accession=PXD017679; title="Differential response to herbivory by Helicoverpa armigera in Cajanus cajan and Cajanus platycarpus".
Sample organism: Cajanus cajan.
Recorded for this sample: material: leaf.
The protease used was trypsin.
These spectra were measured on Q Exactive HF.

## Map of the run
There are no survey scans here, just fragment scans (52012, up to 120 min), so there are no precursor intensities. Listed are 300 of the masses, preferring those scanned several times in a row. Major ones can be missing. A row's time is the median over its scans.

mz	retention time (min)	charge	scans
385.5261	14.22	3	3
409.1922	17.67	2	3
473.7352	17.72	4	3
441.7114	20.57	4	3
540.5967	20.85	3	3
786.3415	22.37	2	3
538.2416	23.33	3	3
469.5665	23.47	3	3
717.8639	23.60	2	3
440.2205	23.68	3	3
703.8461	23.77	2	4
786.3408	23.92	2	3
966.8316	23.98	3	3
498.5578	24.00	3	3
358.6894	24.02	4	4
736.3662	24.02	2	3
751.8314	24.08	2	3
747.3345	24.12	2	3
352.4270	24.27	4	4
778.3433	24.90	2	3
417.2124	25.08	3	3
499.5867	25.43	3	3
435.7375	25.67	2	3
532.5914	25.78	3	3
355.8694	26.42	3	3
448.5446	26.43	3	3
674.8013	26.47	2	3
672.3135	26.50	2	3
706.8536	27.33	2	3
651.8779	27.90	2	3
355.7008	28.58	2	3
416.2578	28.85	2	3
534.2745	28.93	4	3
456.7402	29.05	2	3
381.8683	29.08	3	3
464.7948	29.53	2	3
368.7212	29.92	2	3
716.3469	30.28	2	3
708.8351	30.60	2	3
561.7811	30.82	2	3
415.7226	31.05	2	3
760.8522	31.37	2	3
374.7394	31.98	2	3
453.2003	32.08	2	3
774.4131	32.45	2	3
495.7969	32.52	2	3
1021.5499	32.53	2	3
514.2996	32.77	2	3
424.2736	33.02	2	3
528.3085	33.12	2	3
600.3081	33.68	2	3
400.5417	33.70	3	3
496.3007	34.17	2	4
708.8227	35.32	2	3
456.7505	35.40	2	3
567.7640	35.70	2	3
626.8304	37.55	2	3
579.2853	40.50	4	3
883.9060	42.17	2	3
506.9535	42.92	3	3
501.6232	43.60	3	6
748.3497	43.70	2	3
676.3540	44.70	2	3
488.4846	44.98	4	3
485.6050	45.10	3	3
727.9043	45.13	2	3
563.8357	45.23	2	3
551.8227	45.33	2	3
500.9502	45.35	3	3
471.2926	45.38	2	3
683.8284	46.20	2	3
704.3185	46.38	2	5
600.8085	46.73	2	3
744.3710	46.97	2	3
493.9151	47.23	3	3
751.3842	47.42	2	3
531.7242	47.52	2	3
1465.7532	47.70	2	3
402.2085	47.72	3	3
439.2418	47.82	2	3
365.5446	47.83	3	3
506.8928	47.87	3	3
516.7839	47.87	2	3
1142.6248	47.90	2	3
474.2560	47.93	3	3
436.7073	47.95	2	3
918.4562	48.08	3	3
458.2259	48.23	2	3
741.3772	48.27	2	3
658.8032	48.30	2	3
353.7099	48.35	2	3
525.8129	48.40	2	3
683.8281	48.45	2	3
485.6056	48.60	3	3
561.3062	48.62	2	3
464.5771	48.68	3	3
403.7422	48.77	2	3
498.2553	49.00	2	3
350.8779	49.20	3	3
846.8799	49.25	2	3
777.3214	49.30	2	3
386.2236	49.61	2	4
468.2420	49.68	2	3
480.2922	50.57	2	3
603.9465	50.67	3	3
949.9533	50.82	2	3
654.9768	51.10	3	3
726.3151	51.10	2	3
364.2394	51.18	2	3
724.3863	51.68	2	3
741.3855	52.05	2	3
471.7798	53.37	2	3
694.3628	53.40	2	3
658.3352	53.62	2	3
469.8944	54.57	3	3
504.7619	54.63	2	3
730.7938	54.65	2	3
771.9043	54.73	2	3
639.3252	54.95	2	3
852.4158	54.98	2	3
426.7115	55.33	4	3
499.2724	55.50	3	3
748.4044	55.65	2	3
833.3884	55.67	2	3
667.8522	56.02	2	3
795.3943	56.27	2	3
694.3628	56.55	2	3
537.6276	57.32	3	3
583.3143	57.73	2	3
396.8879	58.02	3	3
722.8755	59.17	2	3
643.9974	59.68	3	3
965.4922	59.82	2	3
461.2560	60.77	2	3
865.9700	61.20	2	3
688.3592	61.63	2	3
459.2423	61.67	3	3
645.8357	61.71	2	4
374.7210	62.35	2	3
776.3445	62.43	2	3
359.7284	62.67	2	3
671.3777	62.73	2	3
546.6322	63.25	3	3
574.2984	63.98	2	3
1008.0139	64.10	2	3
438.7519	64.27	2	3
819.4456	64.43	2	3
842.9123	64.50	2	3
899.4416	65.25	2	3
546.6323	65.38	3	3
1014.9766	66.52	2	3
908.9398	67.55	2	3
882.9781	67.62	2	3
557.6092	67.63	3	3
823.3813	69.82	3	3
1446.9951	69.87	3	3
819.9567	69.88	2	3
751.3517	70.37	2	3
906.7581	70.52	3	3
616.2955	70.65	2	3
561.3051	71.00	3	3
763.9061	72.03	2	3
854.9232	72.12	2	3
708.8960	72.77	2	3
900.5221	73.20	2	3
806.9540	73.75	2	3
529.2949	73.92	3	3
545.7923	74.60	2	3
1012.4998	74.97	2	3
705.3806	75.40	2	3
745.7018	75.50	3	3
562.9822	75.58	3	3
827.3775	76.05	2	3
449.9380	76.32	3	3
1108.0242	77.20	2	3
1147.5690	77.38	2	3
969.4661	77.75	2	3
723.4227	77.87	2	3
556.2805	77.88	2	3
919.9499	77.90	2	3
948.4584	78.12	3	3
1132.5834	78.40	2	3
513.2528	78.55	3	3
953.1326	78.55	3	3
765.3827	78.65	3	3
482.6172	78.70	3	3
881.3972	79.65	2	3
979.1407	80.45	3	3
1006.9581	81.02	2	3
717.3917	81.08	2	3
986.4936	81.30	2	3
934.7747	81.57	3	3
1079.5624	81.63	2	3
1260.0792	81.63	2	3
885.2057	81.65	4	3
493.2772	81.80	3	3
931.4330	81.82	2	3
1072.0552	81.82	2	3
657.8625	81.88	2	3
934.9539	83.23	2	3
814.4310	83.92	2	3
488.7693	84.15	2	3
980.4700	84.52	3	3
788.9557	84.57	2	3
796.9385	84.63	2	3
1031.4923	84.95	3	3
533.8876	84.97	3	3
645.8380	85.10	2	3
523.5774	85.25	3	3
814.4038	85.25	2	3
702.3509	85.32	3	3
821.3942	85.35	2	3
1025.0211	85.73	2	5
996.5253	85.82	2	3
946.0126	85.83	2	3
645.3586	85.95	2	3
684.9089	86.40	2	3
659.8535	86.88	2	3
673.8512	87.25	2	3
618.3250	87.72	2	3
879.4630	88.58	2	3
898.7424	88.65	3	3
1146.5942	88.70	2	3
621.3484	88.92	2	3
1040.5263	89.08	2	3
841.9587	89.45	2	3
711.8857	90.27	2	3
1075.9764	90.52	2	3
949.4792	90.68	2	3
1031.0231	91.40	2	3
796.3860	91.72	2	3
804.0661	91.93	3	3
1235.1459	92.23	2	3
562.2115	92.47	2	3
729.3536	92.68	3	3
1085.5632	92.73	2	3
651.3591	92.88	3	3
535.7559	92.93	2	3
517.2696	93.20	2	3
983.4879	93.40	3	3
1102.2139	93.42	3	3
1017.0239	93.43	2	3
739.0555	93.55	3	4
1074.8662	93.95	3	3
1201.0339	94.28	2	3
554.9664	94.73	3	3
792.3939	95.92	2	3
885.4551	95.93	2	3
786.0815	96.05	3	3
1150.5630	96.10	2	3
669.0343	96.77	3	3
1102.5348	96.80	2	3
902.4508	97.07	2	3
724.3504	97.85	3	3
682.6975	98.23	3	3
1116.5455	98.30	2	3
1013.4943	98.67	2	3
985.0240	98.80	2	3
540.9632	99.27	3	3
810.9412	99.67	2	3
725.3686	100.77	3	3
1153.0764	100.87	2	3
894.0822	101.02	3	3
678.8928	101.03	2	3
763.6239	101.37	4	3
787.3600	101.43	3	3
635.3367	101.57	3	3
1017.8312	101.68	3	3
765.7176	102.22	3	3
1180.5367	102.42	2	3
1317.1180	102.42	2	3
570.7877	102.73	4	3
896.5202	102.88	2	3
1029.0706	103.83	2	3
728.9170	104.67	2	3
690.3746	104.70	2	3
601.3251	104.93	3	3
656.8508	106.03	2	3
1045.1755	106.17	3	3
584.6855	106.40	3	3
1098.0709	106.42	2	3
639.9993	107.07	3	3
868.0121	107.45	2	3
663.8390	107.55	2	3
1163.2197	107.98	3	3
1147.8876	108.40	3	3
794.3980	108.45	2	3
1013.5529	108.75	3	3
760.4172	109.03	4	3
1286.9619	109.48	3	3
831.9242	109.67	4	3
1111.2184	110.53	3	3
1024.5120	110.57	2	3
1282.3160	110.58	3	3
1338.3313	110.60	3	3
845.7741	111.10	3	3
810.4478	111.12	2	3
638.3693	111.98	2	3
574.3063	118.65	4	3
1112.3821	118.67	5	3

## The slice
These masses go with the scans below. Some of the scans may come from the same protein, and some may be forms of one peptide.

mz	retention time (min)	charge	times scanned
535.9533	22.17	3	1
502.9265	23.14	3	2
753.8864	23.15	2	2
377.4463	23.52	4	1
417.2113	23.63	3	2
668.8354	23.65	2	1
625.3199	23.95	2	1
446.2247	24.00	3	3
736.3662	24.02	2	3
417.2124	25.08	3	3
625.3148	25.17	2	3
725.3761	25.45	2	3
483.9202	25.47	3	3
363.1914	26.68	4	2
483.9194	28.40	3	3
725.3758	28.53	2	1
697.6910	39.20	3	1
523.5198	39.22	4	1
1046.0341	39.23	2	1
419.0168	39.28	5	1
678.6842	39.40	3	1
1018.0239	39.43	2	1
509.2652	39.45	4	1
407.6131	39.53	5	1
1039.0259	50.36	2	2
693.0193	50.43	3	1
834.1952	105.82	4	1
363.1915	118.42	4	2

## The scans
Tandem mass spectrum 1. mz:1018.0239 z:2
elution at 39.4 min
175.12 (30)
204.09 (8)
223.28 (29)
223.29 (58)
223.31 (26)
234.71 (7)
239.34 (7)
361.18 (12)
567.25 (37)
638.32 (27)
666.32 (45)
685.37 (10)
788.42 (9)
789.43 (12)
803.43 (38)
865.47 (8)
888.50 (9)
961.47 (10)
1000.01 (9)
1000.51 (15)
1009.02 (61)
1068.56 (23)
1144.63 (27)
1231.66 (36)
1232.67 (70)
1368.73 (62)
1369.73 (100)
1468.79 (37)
Matched peaks: 175.12 (y1), 361.18 (y3), 567.25 (b6), 638.32 (a7), 666.32 (b7), 788.42 (y7), 789.43 (y7 isotope), 1009.02 (p-NH3(2+)), 1144.63 (y11), 1231.66 (y12), 1232.67 (y12 isotope), 1368.73 (y13), 1369.73 (y13 isotope)
Ranked matches:
  LSGGDHVHSGTVVGKLEGER at M+1 (confidence 90%)

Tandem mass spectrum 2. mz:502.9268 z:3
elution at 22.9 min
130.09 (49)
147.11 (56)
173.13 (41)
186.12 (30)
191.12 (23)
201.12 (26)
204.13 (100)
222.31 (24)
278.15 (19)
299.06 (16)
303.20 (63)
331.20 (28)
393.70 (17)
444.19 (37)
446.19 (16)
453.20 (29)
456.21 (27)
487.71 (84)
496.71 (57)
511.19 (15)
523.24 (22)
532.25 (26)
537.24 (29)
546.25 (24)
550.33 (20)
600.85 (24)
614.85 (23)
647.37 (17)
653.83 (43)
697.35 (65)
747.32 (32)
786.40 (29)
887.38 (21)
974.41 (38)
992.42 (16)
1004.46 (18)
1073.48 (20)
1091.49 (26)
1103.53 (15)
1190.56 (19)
Matched peaks: 130.09 (y1-NH3), 147.11 (y1), 173.13 (a2), 186.12 (y2-H2O), 201.12 (b2), 204.13 (y2), 303.20 (y3), 647.37 (y7), 653.83 (y13(2+)), 697.35 (y14(2+)), 1004.46 (b10)
Ranked matches:
  LSGGDHVH(+57.02)SGTVVGK (confidence 40%)
  LSGGDH(+57.02)VHSGTVVGK (confidence 35%)

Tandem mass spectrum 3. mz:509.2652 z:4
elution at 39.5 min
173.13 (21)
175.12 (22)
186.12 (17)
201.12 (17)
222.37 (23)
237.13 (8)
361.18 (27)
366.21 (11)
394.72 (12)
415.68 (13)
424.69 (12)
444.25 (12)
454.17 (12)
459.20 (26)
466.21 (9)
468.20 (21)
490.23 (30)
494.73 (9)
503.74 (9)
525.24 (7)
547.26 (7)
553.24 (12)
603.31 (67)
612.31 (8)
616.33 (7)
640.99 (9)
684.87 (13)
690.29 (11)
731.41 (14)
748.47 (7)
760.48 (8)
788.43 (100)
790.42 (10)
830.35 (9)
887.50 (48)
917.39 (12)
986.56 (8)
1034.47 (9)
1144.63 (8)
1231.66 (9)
Matched peaks: 173.13 (a2), 175.12 (y1), 186.12 (int. GK), 201.12 (b2), 237.13 (int. HV), 361.18 (y3), 366.21 (y6(2+)), 394.72 (y7(2+)), 444.25 (y8(2+)), 490.23 (y4), 603.31 (y5), 616.33 (y12(2+)), 640.99 (y19(3+)), 684.87 (y13(2+)), 731.41 (y6), 788.43 (y7), 887.50 (y8), 986.56 (y9), 1144.63 (y11), 1231.66 (y12)
Ranked matches:
  LSGGDHVHSGTVVGKLEGER (confidence 99%)

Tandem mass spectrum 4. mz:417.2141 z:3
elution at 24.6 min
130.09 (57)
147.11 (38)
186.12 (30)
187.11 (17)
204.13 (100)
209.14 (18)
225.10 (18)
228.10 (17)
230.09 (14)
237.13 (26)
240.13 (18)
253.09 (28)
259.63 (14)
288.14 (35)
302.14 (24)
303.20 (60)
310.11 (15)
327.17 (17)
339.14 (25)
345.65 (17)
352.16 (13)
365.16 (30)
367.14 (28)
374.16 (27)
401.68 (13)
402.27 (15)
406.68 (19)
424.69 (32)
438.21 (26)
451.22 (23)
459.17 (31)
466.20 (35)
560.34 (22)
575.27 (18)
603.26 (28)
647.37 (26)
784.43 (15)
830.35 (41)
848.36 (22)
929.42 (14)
Matched peaks: 130.09 (y1-NH3), 147.11 (y1), 186.12 (y2-H2O), 187.11 (y2-NH3), 204.13 (y2), 209.14 (int. HV-CO), 225.10 (int. HS), 237.13 (int. HV), 253.09 (int. DH), 302.14 (b6(2+)), 303.20 (y3), 310.11 (int. GDH), 339.14 (a4), 345.65 (b7(2+)), 352.16 (int. DHV), 365.16 (b8-H2O(2+)), 367.14 (b4), 374.16 (b8(2+)), 402.27 (y4), 424.69 (b9(2+)), 438.21 (a5), 466.20 (b5), 560.34 (y6), 575.27 (a6), 603.26 (b6), 647.37 (y7), 784.43 (y8), 830.35 (b9-H2O), 848.36 (b9), 929.42 (b10-H2O)
Ranked matches:
  GGDHVHSGTVVGK (confidence 99%)

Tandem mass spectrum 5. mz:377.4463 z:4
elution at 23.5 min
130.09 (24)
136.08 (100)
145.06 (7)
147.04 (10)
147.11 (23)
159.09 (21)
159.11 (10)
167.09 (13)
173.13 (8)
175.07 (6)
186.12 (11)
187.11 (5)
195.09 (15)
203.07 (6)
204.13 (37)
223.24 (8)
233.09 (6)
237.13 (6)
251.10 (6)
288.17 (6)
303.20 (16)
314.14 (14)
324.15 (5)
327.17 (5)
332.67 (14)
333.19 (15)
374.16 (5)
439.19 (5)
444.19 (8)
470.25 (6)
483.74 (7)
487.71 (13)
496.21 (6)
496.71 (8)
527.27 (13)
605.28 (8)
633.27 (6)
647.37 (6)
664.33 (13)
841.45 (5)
Matched peaks: 130.09 (y1-NH3), 147.11 (y1), 173.13 (a2), 186.12 (y2-H2O), 187.11 (y2-NH3), 204.13 (y2), 303.20 (y3), 647.37 (y7), 841.45 (y8)
Ranked matches:
  LSGGDHVH(+57.02)SGTVVGK (confidence 35%)

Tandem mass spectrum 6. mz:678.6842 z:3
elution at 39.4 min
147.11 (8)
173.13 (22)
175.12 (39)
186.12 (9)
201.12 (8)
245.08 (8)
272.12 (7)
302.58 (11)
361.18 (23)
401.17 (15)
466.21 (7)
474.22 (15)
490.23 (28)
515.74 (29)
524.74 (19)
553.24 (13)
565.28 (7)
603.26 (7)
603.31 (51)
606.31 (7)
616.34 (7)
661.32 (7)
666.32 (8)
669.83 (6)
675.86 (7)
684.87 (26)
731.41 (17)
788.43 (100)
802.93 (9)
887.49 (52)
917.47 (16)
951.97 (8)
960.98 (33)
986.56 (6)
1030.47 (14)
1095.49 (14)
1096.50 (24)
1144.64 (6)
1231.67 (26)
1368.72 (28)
The same neutral mass as scan 3, in a different charge state and at about the same time. Recurring here: scan 3's y6, y7, y8, y9, y11, y12, y12(2+) and y13(2+).
Matched peaks: 173.13 (a2), 175.12 (y1), 186.12 (int. GK), 201.12 (b2), 361.18 (y3), 474.22 (b10(2+)), 490.23 (y4), 515.74 (b11-H2O(2+)), 524.74 (b11(2+)), 565.28 (b12-H2O(2+)), 603.31 (y5), 616.34 (y12(2+)), 666.32 (b7), 675.86 (y13-H2O(2+)), 684.87 (y13(2+)), 731.41 (y6), 788.43 (y7), 802.93 (y15(2+)), 887.49 (y8), 917.47 (y18(2+)), 951.97 (y19-H2O(2+)), 960.98 (y19(2+)), 986.56 (y9), 1030.47 (b11-H2O), 1144.64 (y11), 1231.67 (y12), 1368.72 (y13)
Ranked matches:
  LSGGDHVHSGTVVGKLEGER (confidence 99%)

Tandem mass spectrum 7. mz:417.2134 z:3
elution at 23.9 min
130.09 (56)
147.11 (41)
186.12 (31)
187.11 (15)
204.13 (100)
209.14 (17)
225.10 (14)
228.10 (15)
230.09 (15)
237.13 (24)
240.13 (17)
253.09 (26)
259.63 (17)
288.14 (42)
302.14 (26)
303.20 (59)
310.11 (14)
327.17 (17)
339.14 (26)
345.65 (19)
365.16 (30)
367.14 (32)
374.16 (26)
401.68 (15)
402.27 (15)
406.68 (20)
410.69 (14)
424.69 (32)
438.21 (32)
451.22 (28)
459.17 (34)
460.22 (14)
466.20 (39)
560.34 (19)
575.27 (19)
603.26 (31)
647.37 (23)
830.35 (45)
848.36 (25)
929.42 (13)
Same precursor as scan 4. Recurring here: scan 4's b9, b9(2+), y1, y2, y3, y4, y6 and y7.
Matched peaks: 130.09 (y1-NH3), 147.11 (y1), 186.12 (y2-H2O), 187.11 (y2-NH3), 204.13 (y2), 209.14 (int. HV-CO), 225.10 (int. HS), 237.13 (int. HV), 253.09 (int. DH), 302.14 (b6(2+)), 303.20 (y3), 310.11 (int. GDH), 339.14 (a4), 345.65 (b7(2+)), 365.16 (b8-H2O(2+)), 367.14 (b4), 374.16 (b8(2+)), 402.27 (y4), 424.69 (b9(2+)), 438.21 (a5), 466.20 (b5), 560.34 (y6), 575.27 (a6), 603.26 (b6), 647.37 (y7), 830.35 (b9-H2O), 848.36 (b9), 929.42 (b10-H2O)
Ranked matches:
  GGDHVHSGTVVGK (confidence 99%)

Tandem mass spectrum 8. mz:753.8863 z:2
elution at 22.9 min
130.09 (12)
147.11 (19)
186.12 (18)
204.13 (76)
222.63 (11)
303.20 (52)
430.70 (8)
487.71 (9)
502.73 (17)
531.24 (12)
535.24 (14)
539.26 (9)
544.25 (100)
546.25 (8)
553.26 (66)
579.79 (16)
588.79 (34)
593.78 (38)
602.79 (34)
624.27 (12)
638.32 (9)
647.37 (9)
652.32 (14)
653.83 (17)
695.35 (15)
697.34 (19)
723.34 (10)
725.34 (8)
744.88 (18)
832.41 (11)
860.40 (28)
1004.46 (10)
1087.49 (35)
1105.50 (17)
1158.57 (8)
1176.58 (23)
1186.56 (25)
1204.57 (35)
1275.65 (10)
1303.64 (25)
Compared with scan 4, the neutral mass is about 257.14 Da heavier. The peaks in common include that scan's y1, y2, y3 and y7. Moved by the same mass, divided by the ion's charge: scan 4's b4 to 624.27 (b6 here), b5 to 723.34 (b7 here), b6 to 860.40 (b8 here), b6(2+) to 430.70 (b8(2+) here), b8(2+) to 502.73 (b10(2+) here).
Matched peaks: 130.09 (y1-NH3), 147.11 (y1), 186.12 (y2-H2O), 204.13 (y2), 303.20 (y3), 430.70 (b8(2+)), 502.73 (b10(2+)), 544.25 (b11-H2O(2+)), 546.25 (int. DH(+57.02)VH), 553.26 (b11(2+)), 593.78 (b12-H2O(2+)), 602.79 (b12(2+)), 624.27 (b6), 647.37 (y7), 652.32 (b13(2+)), 653.83 (y13(2+)), 695.35 (a7), 697.34 (y14(2+)), 723.34 (b7), 744.88 (p-H2O(2+)), 832.41 (a8), 860.40 (b8), 1004.46 (b10), 1087.49 (b11-H2O), 1105.50 (b11), 1176.58 (a12), 1186.56 (b12-H2O), 1204.57 (b12), 1275.65 (a13), 1303.64 (b13)
Ranked matches:
  LSGGDH(+57.02)VHSGTVVGK (confidence 70%)

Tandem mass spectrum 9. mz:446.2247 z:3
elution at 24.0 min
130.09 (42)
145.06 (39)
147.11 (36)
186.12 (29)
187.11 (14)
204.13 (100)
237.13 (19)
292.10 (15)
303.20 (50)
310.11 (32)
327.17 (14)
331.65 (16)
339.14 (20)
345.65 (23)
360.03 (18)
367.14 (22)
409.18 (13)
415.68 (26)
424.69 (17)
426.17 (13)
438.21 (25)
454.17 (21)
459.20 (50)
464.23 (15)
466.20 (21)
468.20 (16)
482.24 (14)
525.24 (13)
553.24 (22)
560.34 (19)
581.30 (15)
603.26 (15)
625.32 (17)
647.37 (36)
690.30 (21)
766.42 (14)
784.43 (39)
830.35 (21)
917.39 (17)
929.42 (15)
Relative to scan 4, the neutral mass is about 87.03 Da heavier. The peaks in common include that scan's y1, y2, y3, y6, y7 and y8. Moved by the same mass, divided by the ion's charge: that scan's b4 to 454.17 (b5 here), b5 to 553.24 (b6 here), b6 to 690.30 (b7 here), b6(2+) to 345.65 (b7(2+) here), b9(2+) to 468.20 (b10(2+) here).
Matched peaks: 130.09 (y1-NH3), 145.06 (b2), 147.11 (y1), 186.12 (y2-H2O), 187.11 (y2-NH3), 204.13 (y2), 237.13 (int. HV), 303.20 (y3), 310.11 (int. GDH), 345.65 (b7(2+)), 367.14 (int. GGDH), 409.18 (int. GDHV), 426.17 (a5), 454.17 (b5), 459.20 (b10-H2O(2+)), 468.20 (b10(2+)), 525.24 (a6), 553.24 (b6), 560.34 (y6), 625.32 (y13(2+)), 647.37 (y7), 690.30 (b7), 766.42 (y8-H2O), 784.43 (y8), 917.39 (b10-H2O)
Ranked matches:
  SGGDHVHSGTVVGK (confidence 99%)

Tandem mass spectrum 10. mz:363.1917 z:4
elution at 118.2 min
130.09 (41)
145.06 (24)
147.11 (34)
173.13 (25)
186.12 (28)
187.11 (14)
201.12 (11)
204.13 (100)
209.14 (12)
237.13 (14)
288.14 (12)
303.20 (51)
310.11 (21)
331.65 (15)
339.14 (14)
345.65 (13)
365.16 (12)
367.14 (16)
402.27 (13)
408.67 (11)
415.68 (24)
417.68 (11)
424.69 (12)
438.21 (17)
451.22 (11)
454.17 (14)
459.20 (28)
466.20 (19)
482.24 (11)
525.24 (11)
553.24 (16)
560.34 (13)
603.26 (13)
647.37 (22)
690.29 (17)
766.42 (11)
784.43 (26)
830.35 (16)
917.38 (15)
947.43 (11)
Compared with scan 9, the neutral mass is about 113.09 Da heavier. Shared peaks include scan 9's y1, y2, y3, y6, y7 and y8.
Matched peaks: 130.09 (y1-NH3), 145.06 (int. SG), 147.11 (y1), 173.13 (a2), 186.12 (y2-H2O), 187.11 (y2-NH3), 201.12 (b2), 204.13 (y2), 209.14 (int. HV-CO), 237.13 (int. HV), 303.20 (y3), 310.11 (int. GDH), 367.14 (int. GGDH), 402.27 (y4), 560.34 (y6), 647.37 (y7), 766.42 (y8-H2O), 784.43 (y8), 947.43 (b10)
Ranked matches:
  LSGGDHVHSGTVVGK (confidence 99%)

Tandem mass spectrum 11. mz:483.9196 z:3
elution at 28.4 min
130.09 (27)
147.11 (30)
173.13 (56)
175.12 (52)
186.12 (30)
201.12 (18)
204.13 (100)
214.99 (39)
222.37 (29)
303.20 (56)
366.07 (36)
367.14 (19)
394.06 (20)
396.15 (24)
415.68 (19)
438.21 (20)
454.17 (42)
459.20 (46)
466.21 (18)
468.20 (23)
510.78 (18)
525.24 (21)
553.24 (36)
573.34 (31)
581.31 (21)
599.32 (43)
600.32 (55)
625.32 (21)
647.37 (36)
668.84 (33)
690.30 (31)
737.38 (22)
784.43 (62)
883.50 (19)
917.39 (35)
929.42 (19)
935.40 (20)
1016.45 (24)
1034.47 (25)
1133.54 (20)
The same neutral mass as scan 10, at another charge, but 90 min earlier. Recurring here: scan 10's b2, y1, y2, y3, y7 and y8.
Matched peaks: 130.09 (y1-NH3), 147.11 (y1), 173.13 (a2), 186.12 (y2-H2O), 201.12 (b2), 204.13 (y2), 303.20 (y3), 367.14 (int. GGDH), 510.78 (y10(2+)), 625.32 (y13(2+)), 647.37 (y7), 668.84 (y14(2+)), 784.43 (y8), 883.50 (y9), 929.42 (b10-H2O)
Ranked matches:
  LSGGDHVHSGTVVGK (confidence 99%)

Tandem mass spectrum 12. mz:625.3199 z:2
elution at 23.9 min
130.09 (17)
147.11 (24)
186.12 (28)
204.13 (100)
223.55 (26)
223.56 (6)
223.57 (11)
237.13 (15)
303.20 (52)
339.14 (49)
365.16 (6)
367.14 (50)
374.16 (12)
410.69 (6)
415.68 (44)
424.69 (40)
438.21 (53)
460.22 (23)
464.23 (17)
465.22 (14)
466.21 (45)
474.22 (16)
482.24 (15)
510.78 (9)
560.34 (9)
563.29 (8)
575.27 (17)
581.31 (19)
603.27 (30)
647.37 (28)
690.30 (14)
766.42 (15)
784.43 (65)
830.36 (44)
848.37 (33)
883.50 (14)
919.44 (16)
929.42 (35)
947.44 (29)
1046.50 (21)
The same neutral mass as scan 4, in a different charge state. Recurring here: that scan's b9, b9(2+), y1, y2, y3, y6, y7 and y8.
Matched peaks: 130.09 (y1-NH3), 147.11 (y1), 186.12 (y2-H2O), 204.13 (y2), 237.13 (int. HV), 303.20 (y3), 339.14 (a4), 365.16 (b8-H2O(2+)), 367.14 (b4), 374.16 (b8(2+)), 415.68 (b9-H2O(2+)), 424.69 (b9(2+)), 438.21 (a5), 465.22 (b10-H2O(2+)), 466.21 (b5), 474.22 (b10(2+)), 510.78 (y10(2+)), 560.34 (y6), 575.27 (a6), 603.27 (b6), 647.37 (y7), 690.30 (b7), 766.42 (y8-H2O), 784.43 (y8), 830.36 (b9-H2O), 848.37 (b9), 883.50 (y9), 919.44 (a10), 929.42 (b10-H2O), 947.44 (b10), 1046.50 (b11)
Ranked matches:
  GGDHVHSGTVVGK (confidence 99%)

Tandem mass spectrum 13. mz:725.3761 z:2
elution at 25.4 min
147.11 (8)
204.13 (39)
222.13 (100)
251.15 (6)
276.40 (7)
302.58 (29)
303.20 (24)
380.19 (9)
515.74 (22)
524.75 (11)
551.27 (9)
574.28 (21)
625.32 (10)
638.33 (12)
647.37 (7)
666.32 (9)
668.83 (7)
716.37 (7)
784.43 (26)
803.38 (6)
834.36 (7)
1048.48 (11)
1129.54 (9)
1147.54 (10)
Same neutral mass as scan 10, in a different charge state, but 93 min earlier. Recurring here: that scan's y1, y2, y3, y7 and y8.
Matched peaks: 147.11 (y1), 204.13 (y2), 303.20 (y3), 515.74 (b11-H2O(2+)), 524.75 (b11(2+)), 574.28 (b12(2+)), 625.32 (y13(2+)), 638.33 (a7), 647.37 (y7), 666.32 (b7), 668.83 (y14(2+)), 716.37 (p-H2O(2+)), 784.43 (y8), 803.38 (b8), 1048.48 (b11), 1129.54 (b12-H2O), 1147.54 (b12)
Ranked matches:
  LSGGDHVHSGTVVGK (confidence 99%)

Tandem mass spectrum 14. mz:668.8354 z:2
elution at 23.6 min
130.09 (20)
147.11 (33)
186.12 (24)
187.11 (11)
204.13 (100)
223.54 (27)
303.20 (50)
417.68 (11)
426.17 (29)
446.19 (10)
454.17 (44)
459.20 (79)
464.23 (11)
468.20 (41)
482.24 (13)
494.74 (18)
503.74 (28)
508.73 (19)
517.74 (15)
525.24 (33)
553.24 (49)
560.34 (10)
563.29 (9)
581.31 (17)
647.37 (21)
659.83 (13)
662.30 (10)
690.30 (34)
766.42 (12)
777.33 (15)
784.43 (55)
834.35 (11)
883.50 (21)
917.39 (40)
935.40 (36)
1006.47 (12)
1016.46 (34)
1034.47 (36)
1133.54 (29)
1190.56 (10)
The same neutral mass as scan 9, in a different charge state and at about the same time. Recurring here: scan 9's b7, b10(2+), y1, y2, y3, y6, y7 and y8.
Matched peaks: 130.09 (y1-NH3), 147.11 (y1), 186.12 (y2-H2O), 187.11 (y2-NH3), 204.13 (y2), 303.20 (y3), 417.68 (b9(2+)), 426.17 (a5), 454.17 (b5), 459.20 (b10-H2O(2+)), 468.20 (b10(2+)), 508.73 (b11-H2O(2+)), 517.74 (b11(2+)), 525.24 (a6), 553.24 (b6), 560.34 (y6), 647.37 (y7), 659.83 (p-H2O(2+)), 662.30 (a7), 690.30 (b7), 766.42 (y8-H2O), 777.33 (b8), 784.43 (y8), 834.35 (b9), 883.50 (y9), 917.39 (b10-H2O), 935.40 (b10), 1006.47 (a11), 1016.46 (b11-H2O), 1034.47 (b11), 1133.54 (b12), 1190.56 (b13)
Ranked matches:
  SGGDHVHSGTVVGK (confidence 99%)

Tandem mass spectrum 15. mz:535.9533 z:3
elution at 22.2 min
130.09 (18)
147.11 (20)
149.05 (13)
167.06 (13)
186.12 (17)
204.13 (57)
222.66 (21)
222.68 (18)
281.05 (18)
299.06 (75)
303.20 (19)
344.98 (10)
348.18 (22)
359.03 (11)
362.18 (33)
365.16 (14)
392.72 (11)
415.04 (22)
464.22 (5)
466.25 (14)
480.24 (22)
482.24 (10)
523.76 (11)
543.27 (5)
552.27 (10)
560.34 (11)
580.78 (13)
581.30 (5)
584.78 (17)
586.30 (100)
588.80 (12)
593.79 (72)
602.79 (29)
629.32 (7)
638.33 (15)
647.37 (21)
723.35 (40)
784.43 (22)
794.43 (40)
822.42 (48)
Against scan 10, this peptide measures about 156.10 Da heavier. Shared peaks include that scan's y1, y2, y3, y6, y7 and y8.
Matched peaks: 130.09 (y1-NH3), 147.11 (y1), 186.12 (y2-H2O), 204.13 (y2), 303.20 (y3), 362.18 (b7(2+)), 392.72 (y8(2+)), 480.24 (b9(2+)), 523.76 (b10(2+)), 543.27 (b11-H2O(2+)), 552.27 (b11(2+)), 560.34 (y6), 586.30 (b6), 593.79 (b12-H2O(2+)), 602.79 (b12(2+)), 647.37 (y7), 723.35 (b7), 784.43 (y8), 794.43 (a8), 822.42 (b8)
Ranked matches:
  RLSGGDHVHSGTVVGK (confidence 99%)

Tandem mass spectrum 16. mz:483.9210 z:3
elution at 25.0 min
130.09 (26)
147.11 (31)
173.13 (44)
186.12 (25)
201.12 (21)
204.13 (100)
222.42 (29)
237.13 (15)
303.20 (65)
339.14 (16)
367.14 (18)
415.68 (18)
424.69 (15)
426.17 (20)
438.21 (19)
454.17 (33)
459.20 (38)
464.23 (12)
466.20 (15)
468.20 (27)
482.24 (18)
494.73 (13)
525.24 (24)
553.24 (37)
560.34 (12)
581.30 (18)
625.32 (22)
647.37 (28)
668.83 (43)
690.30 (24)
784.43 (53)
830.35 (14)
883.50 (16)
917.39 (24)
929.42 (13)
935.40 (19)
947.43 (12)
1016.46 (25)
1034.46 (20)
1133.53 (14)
Same neutral mass as scan 10, at another charge, but 93 min earlier. Shared peaks include that scan's b2, b10, y1, y2, y3, y6, y7 and y8.
Matched peaks: 130.09 (y1-NH3), 147.11 (y1), 173.13 (a2), 186.12 (y2-H2O), 201.12 (b2), 204.13 (y2), 237.13 (int. HV), 303.20 (y3), 367.14 (int. GGDH), 560.34 (y6), 625.32 (y13(2+)), 647.37 (y7), 668.83 (y14(2+)), 784.43 (y8), 883.50 (y9), 929.42 (b10-H2O), 947.43 (b10)
Ranked matches:
  LSGGDHVHSGTVVGK (confidence 99%)

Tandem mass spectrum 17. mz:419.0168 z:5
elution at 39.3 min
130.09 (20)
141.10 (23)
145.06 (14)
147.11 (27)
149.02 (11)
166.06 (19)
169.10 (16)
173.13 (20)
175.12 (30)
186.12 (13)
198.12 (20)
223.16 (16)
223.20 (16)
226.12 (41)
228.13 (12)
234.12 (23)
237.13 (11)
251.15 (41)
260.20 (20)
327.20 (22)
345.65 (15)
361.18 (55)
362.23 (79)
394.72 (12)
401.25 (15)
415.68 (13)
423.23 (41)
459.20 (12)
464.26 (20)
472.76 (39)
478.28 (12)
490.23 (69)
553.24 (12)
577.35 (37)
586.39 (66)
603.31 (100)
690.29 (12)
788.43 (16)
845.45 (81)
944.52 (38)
Matched peaks: 145.06 (int. SG), 173.13 (a2), 175.12 (y1), 237.13 (int. HV), 361.18 (y3), 394.72 (y6(2+)), 423.23 (y7(2+)), 472.76 (y8(2+)), 490.23 (y4), 603.31 (y5), 788.43 (y6), 845.45 (y7), 944.52 (y8)
Ranked matches:
  LSGGDHVHSGTVVGK(+57.02)LEGER (confidence 40%)

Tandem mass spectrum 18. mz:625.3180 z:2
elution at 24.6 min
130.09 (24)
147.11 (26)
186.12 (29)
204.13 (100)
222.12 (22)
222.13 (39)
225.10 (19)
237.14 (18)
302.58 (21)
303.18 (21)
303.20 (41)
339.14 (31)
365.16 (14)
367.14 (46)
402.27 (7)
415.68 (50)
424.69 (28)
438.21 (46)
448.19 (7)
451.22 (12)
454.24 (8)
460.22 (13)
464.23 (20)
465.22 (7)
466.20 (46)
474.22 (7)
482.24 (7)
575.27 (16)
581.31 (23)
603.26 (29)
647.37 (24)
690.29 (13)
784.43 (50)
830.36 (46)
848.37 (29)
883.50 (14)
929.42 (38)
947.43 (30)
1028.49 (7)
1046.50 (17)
Same neutral mass as scan 4, at another charge and at about the same time. Recurring here: scan 4's b9, b9(2+), y1, y2, y3, y4, y7 and y8.
Matched peaks: 130.09 (y1-NH3), 147.11 (y1), 186.12 (y2-H2O), 204.13 (y2), 225.10 (int. HS), 237.14 (int. HV), 303.20 (y3), 339.14 (a4), 365.16 (b8-H2O(2+)), 367.14 (b4), 402.27 (y4), 415.68 (b9-H2O(2+)), 424.69 (b9(2+)), 438.21 (a5), 448.19 (b5-H2O), 465.22 (b10-H2O(2+)), 466.20 (b5), 474.22 (b10(2+)), 575.27 (a6), 603.26 (b6), 647.37 (y7), 690.29 (b7), 784.43 (y8), 830.36 (b9-H2O), 848.37 (b9), 883.50 (y9), 929.42 (b10-H2O), 947.43 (b10), 1028.49 (b11-H2O), 1046.50 (b11)
Ranked matches:
  GGDHVHSGTVVGK (confidence 99%)

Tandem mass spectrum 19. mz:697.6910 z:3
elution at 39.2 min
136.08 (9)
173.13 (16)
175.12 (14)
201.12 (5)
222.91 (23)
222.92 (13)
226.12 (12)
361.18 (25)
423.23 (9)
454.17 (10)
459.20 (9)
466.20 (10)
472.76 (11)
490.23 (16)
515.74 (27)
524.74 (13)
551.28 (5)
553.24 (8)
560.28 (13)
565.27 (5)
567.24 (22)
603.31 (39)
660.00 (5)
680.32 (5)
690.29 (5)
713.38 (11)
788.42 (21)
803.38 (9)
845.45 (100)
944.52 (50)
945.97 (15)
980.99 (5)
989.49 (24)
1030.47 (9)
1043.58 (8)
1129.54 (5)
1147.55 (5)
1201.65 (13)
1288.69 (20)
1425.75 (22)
Compared with scan 3, the neutral mass is about 57.02 Da heavier. Recurring here: scan 3's b2, y1, y3, y4 and y5. Shifted by that mass, divided by the ion's charge: scan 3's y6 to 788.42, y7 to 845.45, y7(2+) to 423.23, y8 to 944.52, y8(2+) to 472.76.
Matched peaks: 173.13 (a2), 175.12 (y1), 201.12 (b2), 361.18 (y3), 423.23 (y7(2+)), 472.76 (y8(2+)), 490.23 (y4), 515.74 (b11-H2O(2+)), 524.74 (b11(2+)), 565.27 (b12-H2O(2+)), 603.31 (y5), 660.00 (y19(3+)), 713.38 (y13(2+)), 788.42 (y6), 803.38 (b8), 845.45 (y7), 944.52 (y8), 945.97 (y18(2+)), 989.49 (y19(2+)), 1030.47 (b11-H2O), 1043.58 (y9), 1129.54 (b12-H2O), 1147.55 (b12), 1201.65 (y11), 1288.69 (y12), 1425.75 (y13)
Ranked matches:
  LSGGDHVHSGTVVGK(+57.02)LEGER (confidence 90%)

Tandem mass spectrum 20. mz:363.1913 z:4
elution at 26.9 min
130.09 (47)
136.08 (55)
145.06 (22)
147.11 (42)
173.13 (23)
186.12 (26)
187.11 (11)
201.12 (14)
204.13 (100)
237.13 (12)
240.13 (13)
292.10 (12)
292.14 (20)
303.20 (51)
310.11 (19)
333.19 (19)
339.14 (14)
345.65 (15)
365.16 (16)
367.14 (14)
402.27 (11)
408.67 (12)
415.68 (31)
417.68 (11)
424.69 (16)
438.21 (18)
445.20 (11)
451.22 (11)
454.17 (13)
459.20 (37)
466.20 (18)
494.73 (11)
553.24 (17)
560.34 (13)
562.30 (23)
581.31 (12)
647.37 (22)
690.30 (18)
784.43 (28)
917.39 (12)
Same neutral mass as scan 11, in a different charge state. Recurring here: scan 11's b2, y1, y2, y3, y7 and y8.
Matched peaks: 130.09 (y1-NH3), 145.06 (int. SG), 147.11 (y1), 173.13 (a2), 186.12 (y2-H2O), 187.11 (y2-NH3), 201.12 (b2), 204.13 (y2), 237.13 (int. HV), 240.13 (b3-H2O), 303.20 (y3), 310.11 (int. GDH), 367.14 (int. GGDH), 402.27 (y4), 560.34 (y6), 647.37 (y7), 784.43 (y8)
Ranked matches:
  LSGGDHVHSGTVVGK (confidence 99%)

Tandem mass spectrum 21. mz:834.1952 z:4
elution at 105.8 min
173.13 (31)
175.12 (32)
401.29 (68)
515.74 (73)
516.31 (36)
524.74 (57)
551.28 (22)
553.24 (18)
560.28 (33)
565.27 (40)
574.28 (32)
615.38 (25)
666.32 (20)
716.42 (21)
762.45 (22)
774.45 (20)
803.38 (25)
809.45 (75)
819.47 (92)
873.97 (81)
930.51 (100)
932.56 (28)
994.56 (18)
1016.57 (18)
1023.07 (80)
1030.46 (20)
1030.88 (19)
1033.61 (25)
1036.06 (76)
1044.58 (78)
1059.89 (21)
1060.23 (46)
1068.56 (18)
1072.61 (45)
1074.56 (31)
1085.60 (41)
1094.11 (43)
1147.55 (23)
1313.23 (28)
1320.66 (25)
Relative to scan 19, the neutral mass is about 1242.70 Da heavier. Shared peaks include scan 19's b8, b11(2+), b12 and y1. Shifted by that mass, divided by the ion's charge: scan 19's y7(2+) to 1044.58 (y18(2+) here), y8(2+) to 1094.11 (y19(2+) here).
Matched peaks: 173.13 (a2), 175.12 (y1), 401.29 (y3), 515.74 (b11-H2O(2+)), 516.31 (y4), 524.74 (b11(2+)), 565.27 (b12-H2O(2+)), 574.28 (b12(2+)), 615.38 (y5), 666.32 (b7), 716.42 (y12(2+)), 762.45 (y6), 803.38 (b8), 809.45 (y14(2+)), 819.47 (y7), 873.97 (y15(2+)), 930.51 (y16(2+)), 932.56 (y8), 1016.57 (y9-NH3), 1030.46 (b11-H2O), 1033.61 (y9), 1036.06 (y18-NH3(2+)), 1044.58 (y18(2+)), 1085.60 (y19-NH3(2+)), 1094.11 (y19(2+)), 1147.55 (b12)
Ranked matches:
  LSGGDHVHSGTVVGK(+43.01)LEGEREITLGFVDLLR (confidence 80%)

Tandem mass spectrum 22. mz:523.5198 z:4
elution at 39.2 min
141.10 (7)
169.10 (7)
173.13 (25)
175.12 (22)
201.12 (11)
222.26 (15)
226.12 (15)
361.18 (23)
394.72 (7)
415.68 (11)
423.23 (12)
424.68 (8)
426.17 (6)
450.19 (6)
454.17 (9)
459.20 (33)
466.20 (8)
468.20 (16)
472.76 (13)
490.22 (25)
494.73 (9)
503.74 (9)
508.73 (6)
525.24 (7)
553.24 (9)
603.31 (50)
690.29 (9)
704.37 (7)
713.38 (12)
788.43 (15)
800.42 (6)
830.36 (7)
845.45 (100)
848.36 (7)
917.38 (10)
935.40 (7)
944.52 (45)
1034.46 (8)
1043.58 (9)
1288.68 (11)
The same neutral mass as scan 19, at another charge and at about the same time. The peaks in common include scan 19's y6, y7, y7(2+), y8, y8(2+), y9, y12 and y13(2+).
Matched peaks: 173.13 (a2), 175.12 (y1), 201.12 (b2), 361.18 (y3), 394.72 (y6(2+)), 423.23 (y7(2+)), 472.76 (y8(2+)), 490.22 (y4), 603.31 (y5), 704.37 (y13-H2O(2+)), 713.38 (y13(2+)), 788.43 (y6), 845.45 (y7), 944.52 (y8), 1043.58 (y9), 1288.68 (y12)
Ranked matches:
  LSGGDHVHSGTVVGK(+57.02)LEGER (confidence 90%)

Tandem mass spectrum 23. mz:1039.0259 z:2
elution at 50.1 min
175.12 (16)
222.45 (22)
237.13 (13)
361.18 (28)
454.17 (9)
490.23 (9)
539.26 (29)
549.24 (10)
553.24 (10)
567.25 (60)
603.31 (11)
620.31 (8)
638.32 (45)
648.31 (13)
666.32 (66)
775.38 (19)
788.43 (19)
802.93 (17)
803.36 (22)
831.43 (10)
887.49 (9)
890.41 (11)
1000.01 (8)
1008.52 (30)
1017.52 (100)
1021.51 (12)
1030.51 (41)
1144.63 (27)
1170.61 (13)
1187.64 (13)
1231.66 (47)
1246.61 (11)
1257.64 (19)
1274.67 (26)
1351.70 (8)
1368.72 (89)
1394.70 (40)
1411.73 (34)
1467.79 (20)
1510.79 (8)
Matched peaks: none made
Ranked matches: unidentified

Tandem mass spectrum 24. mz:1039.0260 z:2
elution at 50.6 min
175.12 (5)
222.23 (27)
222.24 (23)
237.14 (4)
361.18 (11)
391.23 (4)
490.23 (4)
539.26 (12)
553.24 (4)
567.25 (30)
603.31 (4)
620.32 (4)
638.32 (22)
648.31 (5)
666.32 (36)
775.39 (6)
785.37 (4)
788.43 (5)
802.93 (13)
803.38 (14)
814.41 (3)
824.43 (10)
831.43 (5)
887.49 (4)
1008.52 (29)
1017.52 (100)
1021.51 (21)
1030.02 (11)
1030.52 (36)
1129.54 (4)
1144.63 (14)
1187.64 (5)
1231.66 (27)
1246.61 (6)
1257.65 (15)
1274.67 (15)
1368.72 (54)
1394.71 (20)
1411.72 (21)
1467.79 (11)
Relative to scan 22, the neutral mass is about 14.01 Da lighter. Shared peaks include scan 22's y1, y3, y4 and y5. Moved by the same mass: that scan's y7 to 831.43, y12 to 1274.67.
Matched peaks: 175.12 (y1), 237.14 (int. HV), 361.18 (y3), 490.23 (y4), 539.26 (a6), 567.25 (b6), 603.31 (y5), 638.32 (a7), 648.31 (b7-H2O), 666.32 (b7), 775.39 (a8), 785.37 (b8-H2O), 803.38 (b8), 814.41 (y7-NH3), 824.43 (y15(2+)), 831.43 (y7), 1030.02 (p-H2O(2+)), 1030.52 (p-NH3(2+)), 1129.54 (b12-H2O), 1187.64 (y11), 1246.61 (b13), 1257.65 (y12-NH3), 1274.67 (y12), 1394.71 (y13-NH3), 1411.72 (y13)
Ranked matches:
  LSGGDHVHSGTVVGK(+43.01)LEGER (confidence 85%)

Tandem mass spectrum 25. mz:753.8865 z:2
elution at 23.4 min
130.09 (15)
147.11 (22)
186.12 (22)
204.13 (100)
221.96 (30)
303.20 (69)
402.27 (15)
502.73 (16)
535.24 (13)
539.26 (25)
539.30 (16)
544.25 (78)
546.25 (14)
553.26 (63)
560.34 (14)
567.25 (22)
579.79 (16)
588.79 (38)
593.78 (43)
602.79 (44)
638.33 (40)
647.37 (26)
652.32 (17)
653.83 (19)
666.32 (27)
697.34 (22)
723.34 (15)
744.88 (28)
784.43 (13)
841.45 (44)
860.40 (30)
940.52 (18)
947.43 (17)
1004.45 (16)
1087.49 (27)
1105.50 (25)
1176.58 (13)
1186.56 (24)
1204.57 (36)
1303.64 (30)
Relative to scan 16, the neutral mass is about 57.02 Da heavier. Recurring here: that scan's y1, y2, y3, y6 and y7. Moved by the same mass, divided by the ion's charge: scan 16's b10 to 1004.45, y8 to 841.45, y9 to 940.52, y13(2+) to 653.83, y14(2+) to 697.34.
Matched peaks: 130.09 (y1-NH3), 147.11 (y1), 186.12 (y2-H2O), 204.13 (y2), 303.20 (y3), 402.27 (y4), 502.73 (b10(2+)), 539.26 (a6), 539.30 (y10(2+)), 544.25 (b11-H2O(2+)), 553.26 (b11(2+)), 560.34 (y6), 567.25 (b6), 593.78 (b12-H2O(2+)), 602.79 (b12(2+)), 638.33 (a7), 647.37 (y7), 652.32 (b13(2+)), 653.83 (y13(2+)), 666.32 (b7), 697.34 (y14(2+)), 744.88 (p-H2O(2+)), 841.45 (y8), 860.40 (b8), 940.52 (y9), 947.43 (b9), 1004.45 (b10), 1087.49 (b11-H2O), 1105.50 (b11), 1176.58 (a12), 1186.56 (b12-H2O), 1204.57 (b12), 1303.64 (b13)
Ranked matches:
  LSGGDHVH(+57.02)SGTVVGK (confidence 75%)

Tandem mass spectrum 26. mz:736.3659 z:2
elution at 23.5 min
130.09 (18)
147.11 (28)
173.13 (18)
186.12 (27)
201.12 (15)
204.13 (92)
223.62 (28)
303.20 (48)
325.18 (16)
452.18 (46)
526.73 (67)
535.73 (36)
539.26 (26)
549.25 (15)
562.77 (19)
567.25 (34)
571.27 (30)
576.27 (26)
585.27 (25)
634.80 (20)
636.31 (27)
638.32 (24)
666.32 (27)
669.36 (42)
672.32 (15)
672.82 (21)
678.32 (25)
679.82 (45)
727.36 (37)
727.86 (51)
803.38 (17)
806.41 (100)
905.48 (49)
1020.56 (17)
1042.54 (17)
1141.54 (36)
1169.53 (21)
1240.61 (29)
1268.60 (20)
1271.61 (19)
Matched peaks: none made
Ranked matches: unidentified

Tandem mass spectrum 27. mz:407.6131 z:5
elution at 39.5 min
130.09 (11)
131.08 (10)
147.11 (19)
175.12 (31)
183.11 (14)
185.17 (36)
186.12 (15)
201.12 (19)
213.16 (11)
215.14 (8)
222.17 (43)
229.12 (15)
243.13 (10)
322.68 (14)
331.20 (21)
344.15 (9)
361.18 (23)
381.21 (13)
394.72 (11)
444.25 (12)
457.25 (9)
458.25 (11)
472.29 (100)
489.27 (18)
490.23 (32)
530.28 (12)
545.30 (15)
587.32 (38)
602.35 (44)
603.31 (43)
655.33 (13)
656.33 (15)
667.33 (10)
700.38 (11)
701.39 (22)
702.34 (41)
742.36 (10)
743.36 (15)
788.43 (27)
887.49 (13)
The same neutral mass as scan 6, in a different charge state and at about the same time. Recurring here: scan 6's b2, y1, y3, y4, y5, y7 and y8.
Matched peaks: 175.12 (y1), 183.11 (b2-H2O), 201.12 (b2), 361.18 (y3), 394.72 (y7(2+)), 444.25 (y8(2+)), 490.23 (y4), 603.31 (y5), 788.43 (y7), 887.49 (y8)
Ranked matches:
  LSGGDHVHSGTVVGKLEGER (confidence 90%)
Further peaks fit a co-eluting peptide: LDDPISR (2+, m/z 408.22): 229.12 (b2), 344.15 (b3), 472.29 (y4), 587.32 (y5), 702.34 (y6)

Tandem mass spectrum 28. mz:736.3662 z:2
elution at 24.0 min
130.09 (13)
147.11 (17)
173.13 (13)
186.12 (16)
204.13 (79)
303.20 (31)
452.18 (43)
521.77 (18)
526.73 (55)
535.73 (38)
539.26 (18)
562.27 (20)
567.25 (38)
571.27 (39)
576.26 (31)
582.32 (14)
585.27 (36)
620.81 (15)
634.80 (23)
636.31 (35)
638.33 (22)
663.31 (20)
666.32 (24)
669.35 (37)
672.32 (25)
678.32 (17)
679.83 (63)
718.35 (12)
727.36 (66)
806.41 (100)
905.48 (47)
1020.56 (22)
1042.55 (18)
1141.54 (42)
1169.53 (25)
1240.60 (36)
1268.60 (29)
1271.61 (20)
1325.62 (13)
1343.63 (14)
Matched peaks: none made
Ranked matches: none found

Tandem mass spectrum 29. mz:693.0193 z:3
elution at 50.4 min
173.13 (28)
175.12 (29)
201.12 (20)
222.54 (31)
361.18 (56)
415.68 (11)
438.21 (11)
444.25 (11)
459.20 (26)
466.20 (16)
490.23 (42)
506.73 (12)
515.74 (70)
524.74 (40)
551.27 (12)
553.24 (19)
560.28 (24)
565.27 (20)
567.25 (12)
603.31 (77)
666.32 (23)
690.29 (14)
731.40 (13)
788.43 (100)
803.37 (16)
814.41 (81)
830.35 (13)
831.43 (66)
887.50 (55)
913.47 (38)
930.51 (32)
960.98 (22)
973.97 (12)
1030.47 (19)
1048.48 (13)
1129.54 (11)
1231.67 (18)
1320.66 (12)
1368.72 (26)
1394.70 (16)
The same neutral mass and time as scan 24, whose b6, b7, b8, y3, y4, y5 and y7 recur. So it is probably the same peptide, though this scan can't settle it alone.
Matched peaks: none made
Ranked matches: not identified

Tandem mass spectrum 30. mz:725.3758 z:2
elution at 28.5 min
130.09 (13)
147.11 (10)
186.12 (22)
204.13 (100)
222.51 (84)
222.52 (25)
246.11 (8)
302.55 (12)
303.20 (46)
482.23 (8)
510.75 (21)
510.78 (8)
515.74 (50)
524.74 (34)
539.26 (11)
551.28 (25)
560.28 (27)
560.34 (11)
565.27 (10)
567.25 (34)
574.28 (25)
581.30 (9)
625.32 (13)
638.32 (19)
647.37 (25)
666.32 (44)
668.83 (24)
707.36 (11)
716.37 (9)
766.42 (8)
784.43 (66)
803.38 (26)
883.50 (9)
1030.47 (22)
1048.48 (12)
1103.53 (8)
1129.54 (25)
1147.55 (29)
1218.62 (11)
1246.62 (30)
Same neutral mass as scan 11, in a different charge state and at about the same time. Recurring here: that scan's y2, y3, y7, y8, y9, y10(2+), y13(2+) and y14(2+).
Matched peaks: 130.09 (y1-NH3), 147.11 (y1), 186.12 (y2-H2O), 204.13 (y2), 246.11 (int. SGT), 303.20 (y3), 510.78 (y10(2+)), 515.74 (b11-H2O(2+)), 524.74 (b11(2+)), 539.26 (a6), 560.34 (y6), 565.27 (b12-H2O(2+)), 567.25 (b6), 574.28 (b12(2+)), 625.32 (y13(2+)), 638.32 (a7), 647.37 (y7), 666.32 (b7), 668.83 (y14(2+)), 716.37 (p-H2O(2+)), 766.42 (y8-H2O), 784.43 (y8), 803.38 (b8), 883.50 (y9), 1030.47 (b11-H2O), 1048.48 (b11), 1129.54 (b12-H2O), 1147.55 (b12), 1218.62 (a13), 1246.62 (b13)
Ranked matches:
  LSGGDHVHSGTVVGK (confidence 99%)

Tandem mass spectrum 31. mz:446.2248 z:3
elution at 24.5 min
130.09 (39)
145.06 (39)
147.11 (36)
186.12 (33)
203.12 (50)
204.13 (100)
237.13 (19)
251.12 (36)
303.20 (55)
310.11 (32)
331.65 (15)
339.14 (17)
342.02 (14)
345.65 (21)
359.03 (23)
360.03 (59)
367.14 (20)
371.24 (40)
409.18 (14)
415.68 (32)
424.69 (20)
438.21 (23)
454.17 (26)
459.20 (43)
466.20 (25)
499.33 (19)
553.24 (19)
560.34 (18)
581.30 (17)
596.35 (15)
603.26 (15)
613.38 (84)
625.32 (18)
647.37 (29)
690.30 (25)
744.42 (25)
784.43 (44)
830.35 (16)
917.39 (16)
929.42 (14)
The same precursor as scan 9. The peaks in common include scan 9's b7(2+), y1, y2, y3, y6, y7, y8 and y13(2+).
Matched peaks: 130.09 (y1-NH3), 145.06 (b2), 147.11 (y1), 186.12 (y2-H2O), 204.13 (y2), 237.13 (int. HV), 303.20 (y3), 310.11 (int. GDH), 345.65 (b7(2+)), 367.14 (int. GGDH), 409.18 (int. GDHV), 454.17 (b5), 459.20 (b10-H2O(2+)), 553.24 (b6), 560.34 (y6), 625.32 (y13(2+)), 647.37 (y7), 690.30 (b7), 784.43 (y8), 917.39 (b10-H2O)
Ranked matches:
  SGGDHVHSGTVVGK (confidence 99%)

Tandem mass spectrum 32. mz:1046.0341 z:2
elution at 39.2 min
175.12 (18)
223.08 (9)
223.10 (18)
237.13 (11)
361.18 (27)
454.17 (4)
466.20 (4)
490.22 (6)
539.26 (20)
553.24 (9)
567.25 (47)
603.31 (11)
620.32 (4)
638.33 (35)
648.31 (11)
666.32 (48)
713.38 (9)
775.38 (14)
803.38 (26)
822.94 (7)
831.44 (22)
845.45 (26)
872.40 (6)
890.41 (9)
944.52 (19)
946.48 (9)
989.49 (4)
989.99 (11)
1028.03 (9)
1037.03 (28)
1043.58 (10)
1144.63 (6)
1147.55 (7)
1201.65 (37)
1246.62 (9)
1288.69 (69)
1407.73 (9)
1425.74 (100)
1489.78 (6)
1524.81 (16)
Same neutral mass as scan 19, in a different charge state and at about the same time. Shared peaks include that scan's y7, y8, y9, y11, y12, y13, y13(2+) and y19(2+).
Matched peaks: 175.12 (y1), 237.13 (int. HV), 361.18 (y3), 490.22 (y4), 539.26 (a6), 567.25 (b6), 603.31 (y5), 638.33 (a7), 648.31 (b7-H2O), 666.32 (b7), 713.38 (y13(2+)), 775.38 (a8), 803.38 (b8), 831.44 (y15(2+)), 845.45 (y7), 872.40 (b9-H2O), 890.41 (b9), 944.52 (y8), 989.49 (y19(2+)), 1037.03 (p-H2O(2+)), 1043.58 (y9), 1144.63 (y10), 1147.55 (b12), 1201.65 (y11), 1246.62 (b13), 1288.69 (y12), 1407.73 (y13-H2O), 1425.74 (y13), 1524.81 (y14)
Ranked matches:
  LSGGDHVHSGTVVGK(+57.02)LEGER (confidence 75%)

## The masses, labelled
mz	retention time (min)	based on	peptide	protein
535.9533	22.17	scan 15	RLSGGDHVHSGTVVGK	rbcL
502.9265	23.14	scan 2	LSGGDHVH(+57.02)SGTVVGK (only a guess)	rbcL, if the peptide is right
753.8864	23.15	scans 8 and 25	LSGGDHVH(+57.02)SGTVVGK (uncertain)	rbcL, if the peptide is right
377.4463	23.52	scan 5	LSGGDHVH(+57.02)SGTVVGK (only a guess)	rbcL, if the peptide is right
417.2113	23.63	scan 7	GGDHVHSGTVVGK	rbcL
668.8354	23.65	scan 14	SGGDHVHSGTVVGK	rbcL
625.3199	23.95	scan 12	GGDHVHSGTVVGK	rbcL
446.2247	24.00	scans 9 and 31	SGGDHVHSGTVVGK	rbcL
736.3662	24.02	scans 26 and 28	no label	-
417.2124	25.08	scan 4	GGDHVHSGTVVGK	rbcL
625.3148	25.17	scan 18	GGDHVHSGTVVGK	rbcL
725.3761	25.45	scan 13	LSGGDHVHSGTVVGK	rbcL
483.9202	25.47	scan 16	LSGGDHVHSGTVVGK	rbcL
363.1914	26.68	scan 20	LSGGDHVHSGTVVGK	rbcL
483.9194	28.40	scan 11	LSGGDHVHSGTVVGK	rbcL
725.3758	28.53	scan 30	LSGGDHVHSGTVVGK	rbcL
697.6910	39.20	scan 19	LSGGDHVHSGTVVGK(+57.02)LEGER	rbcL
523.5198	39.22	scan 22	LSGGDHVHSGTVVGK(+57.02)LEGER	rbcL
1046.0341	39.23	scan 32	LSGGDHVHSGTVVGK(+57.02)LEGER (uncertain)	rbcL, if the peptide is right
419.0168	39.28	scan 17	LSGGDHVHSGTVVGK(+57.02)LEGER (only a guess)	rbcL, if the peptide is right
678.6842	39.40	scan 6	LSGGDHVHSGTVVGKLEGER	rbcL
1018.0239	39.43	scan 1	LSGGDHVHSGTVVGKLEGER at M+1	rbcL
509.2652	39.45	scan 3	LSGGDHVHSGTVVGKLEGER	rbcL
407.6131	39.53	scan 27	LSGGDHVHSGTVVGKLEGER	rbcL
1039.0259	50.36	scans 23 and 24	LSGGDHVHSGTVVGK(+43.01)LEGER	rbcL
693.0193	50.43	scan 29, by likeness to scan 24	LSGGDHVHSGTVVGK(+43.01)LEGER	rbcL
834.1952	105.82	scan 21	LSGGDHVHSGTVVGK(+43.01)LEGEREITLGFVDLLR (uncertain)	rbcL, if the peptide is right
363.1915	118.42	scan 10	LSGGDHVHSGTVVGK	rbcL

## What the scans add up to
- Scans 1, 3, 4, 6, 7, 9, 10, 11, 12, 13, 14, 15, 16, 18, 19, 20, 22, 24, 27, 30 and 31: 5 peptides of Ribulose bisphosphate carboxylase large chain (rbcL, O63094). These scans cover residues 319-339 of its 473 residues. Scans 2, 5, 8, 17, 21, 25 and 32 may belong here too.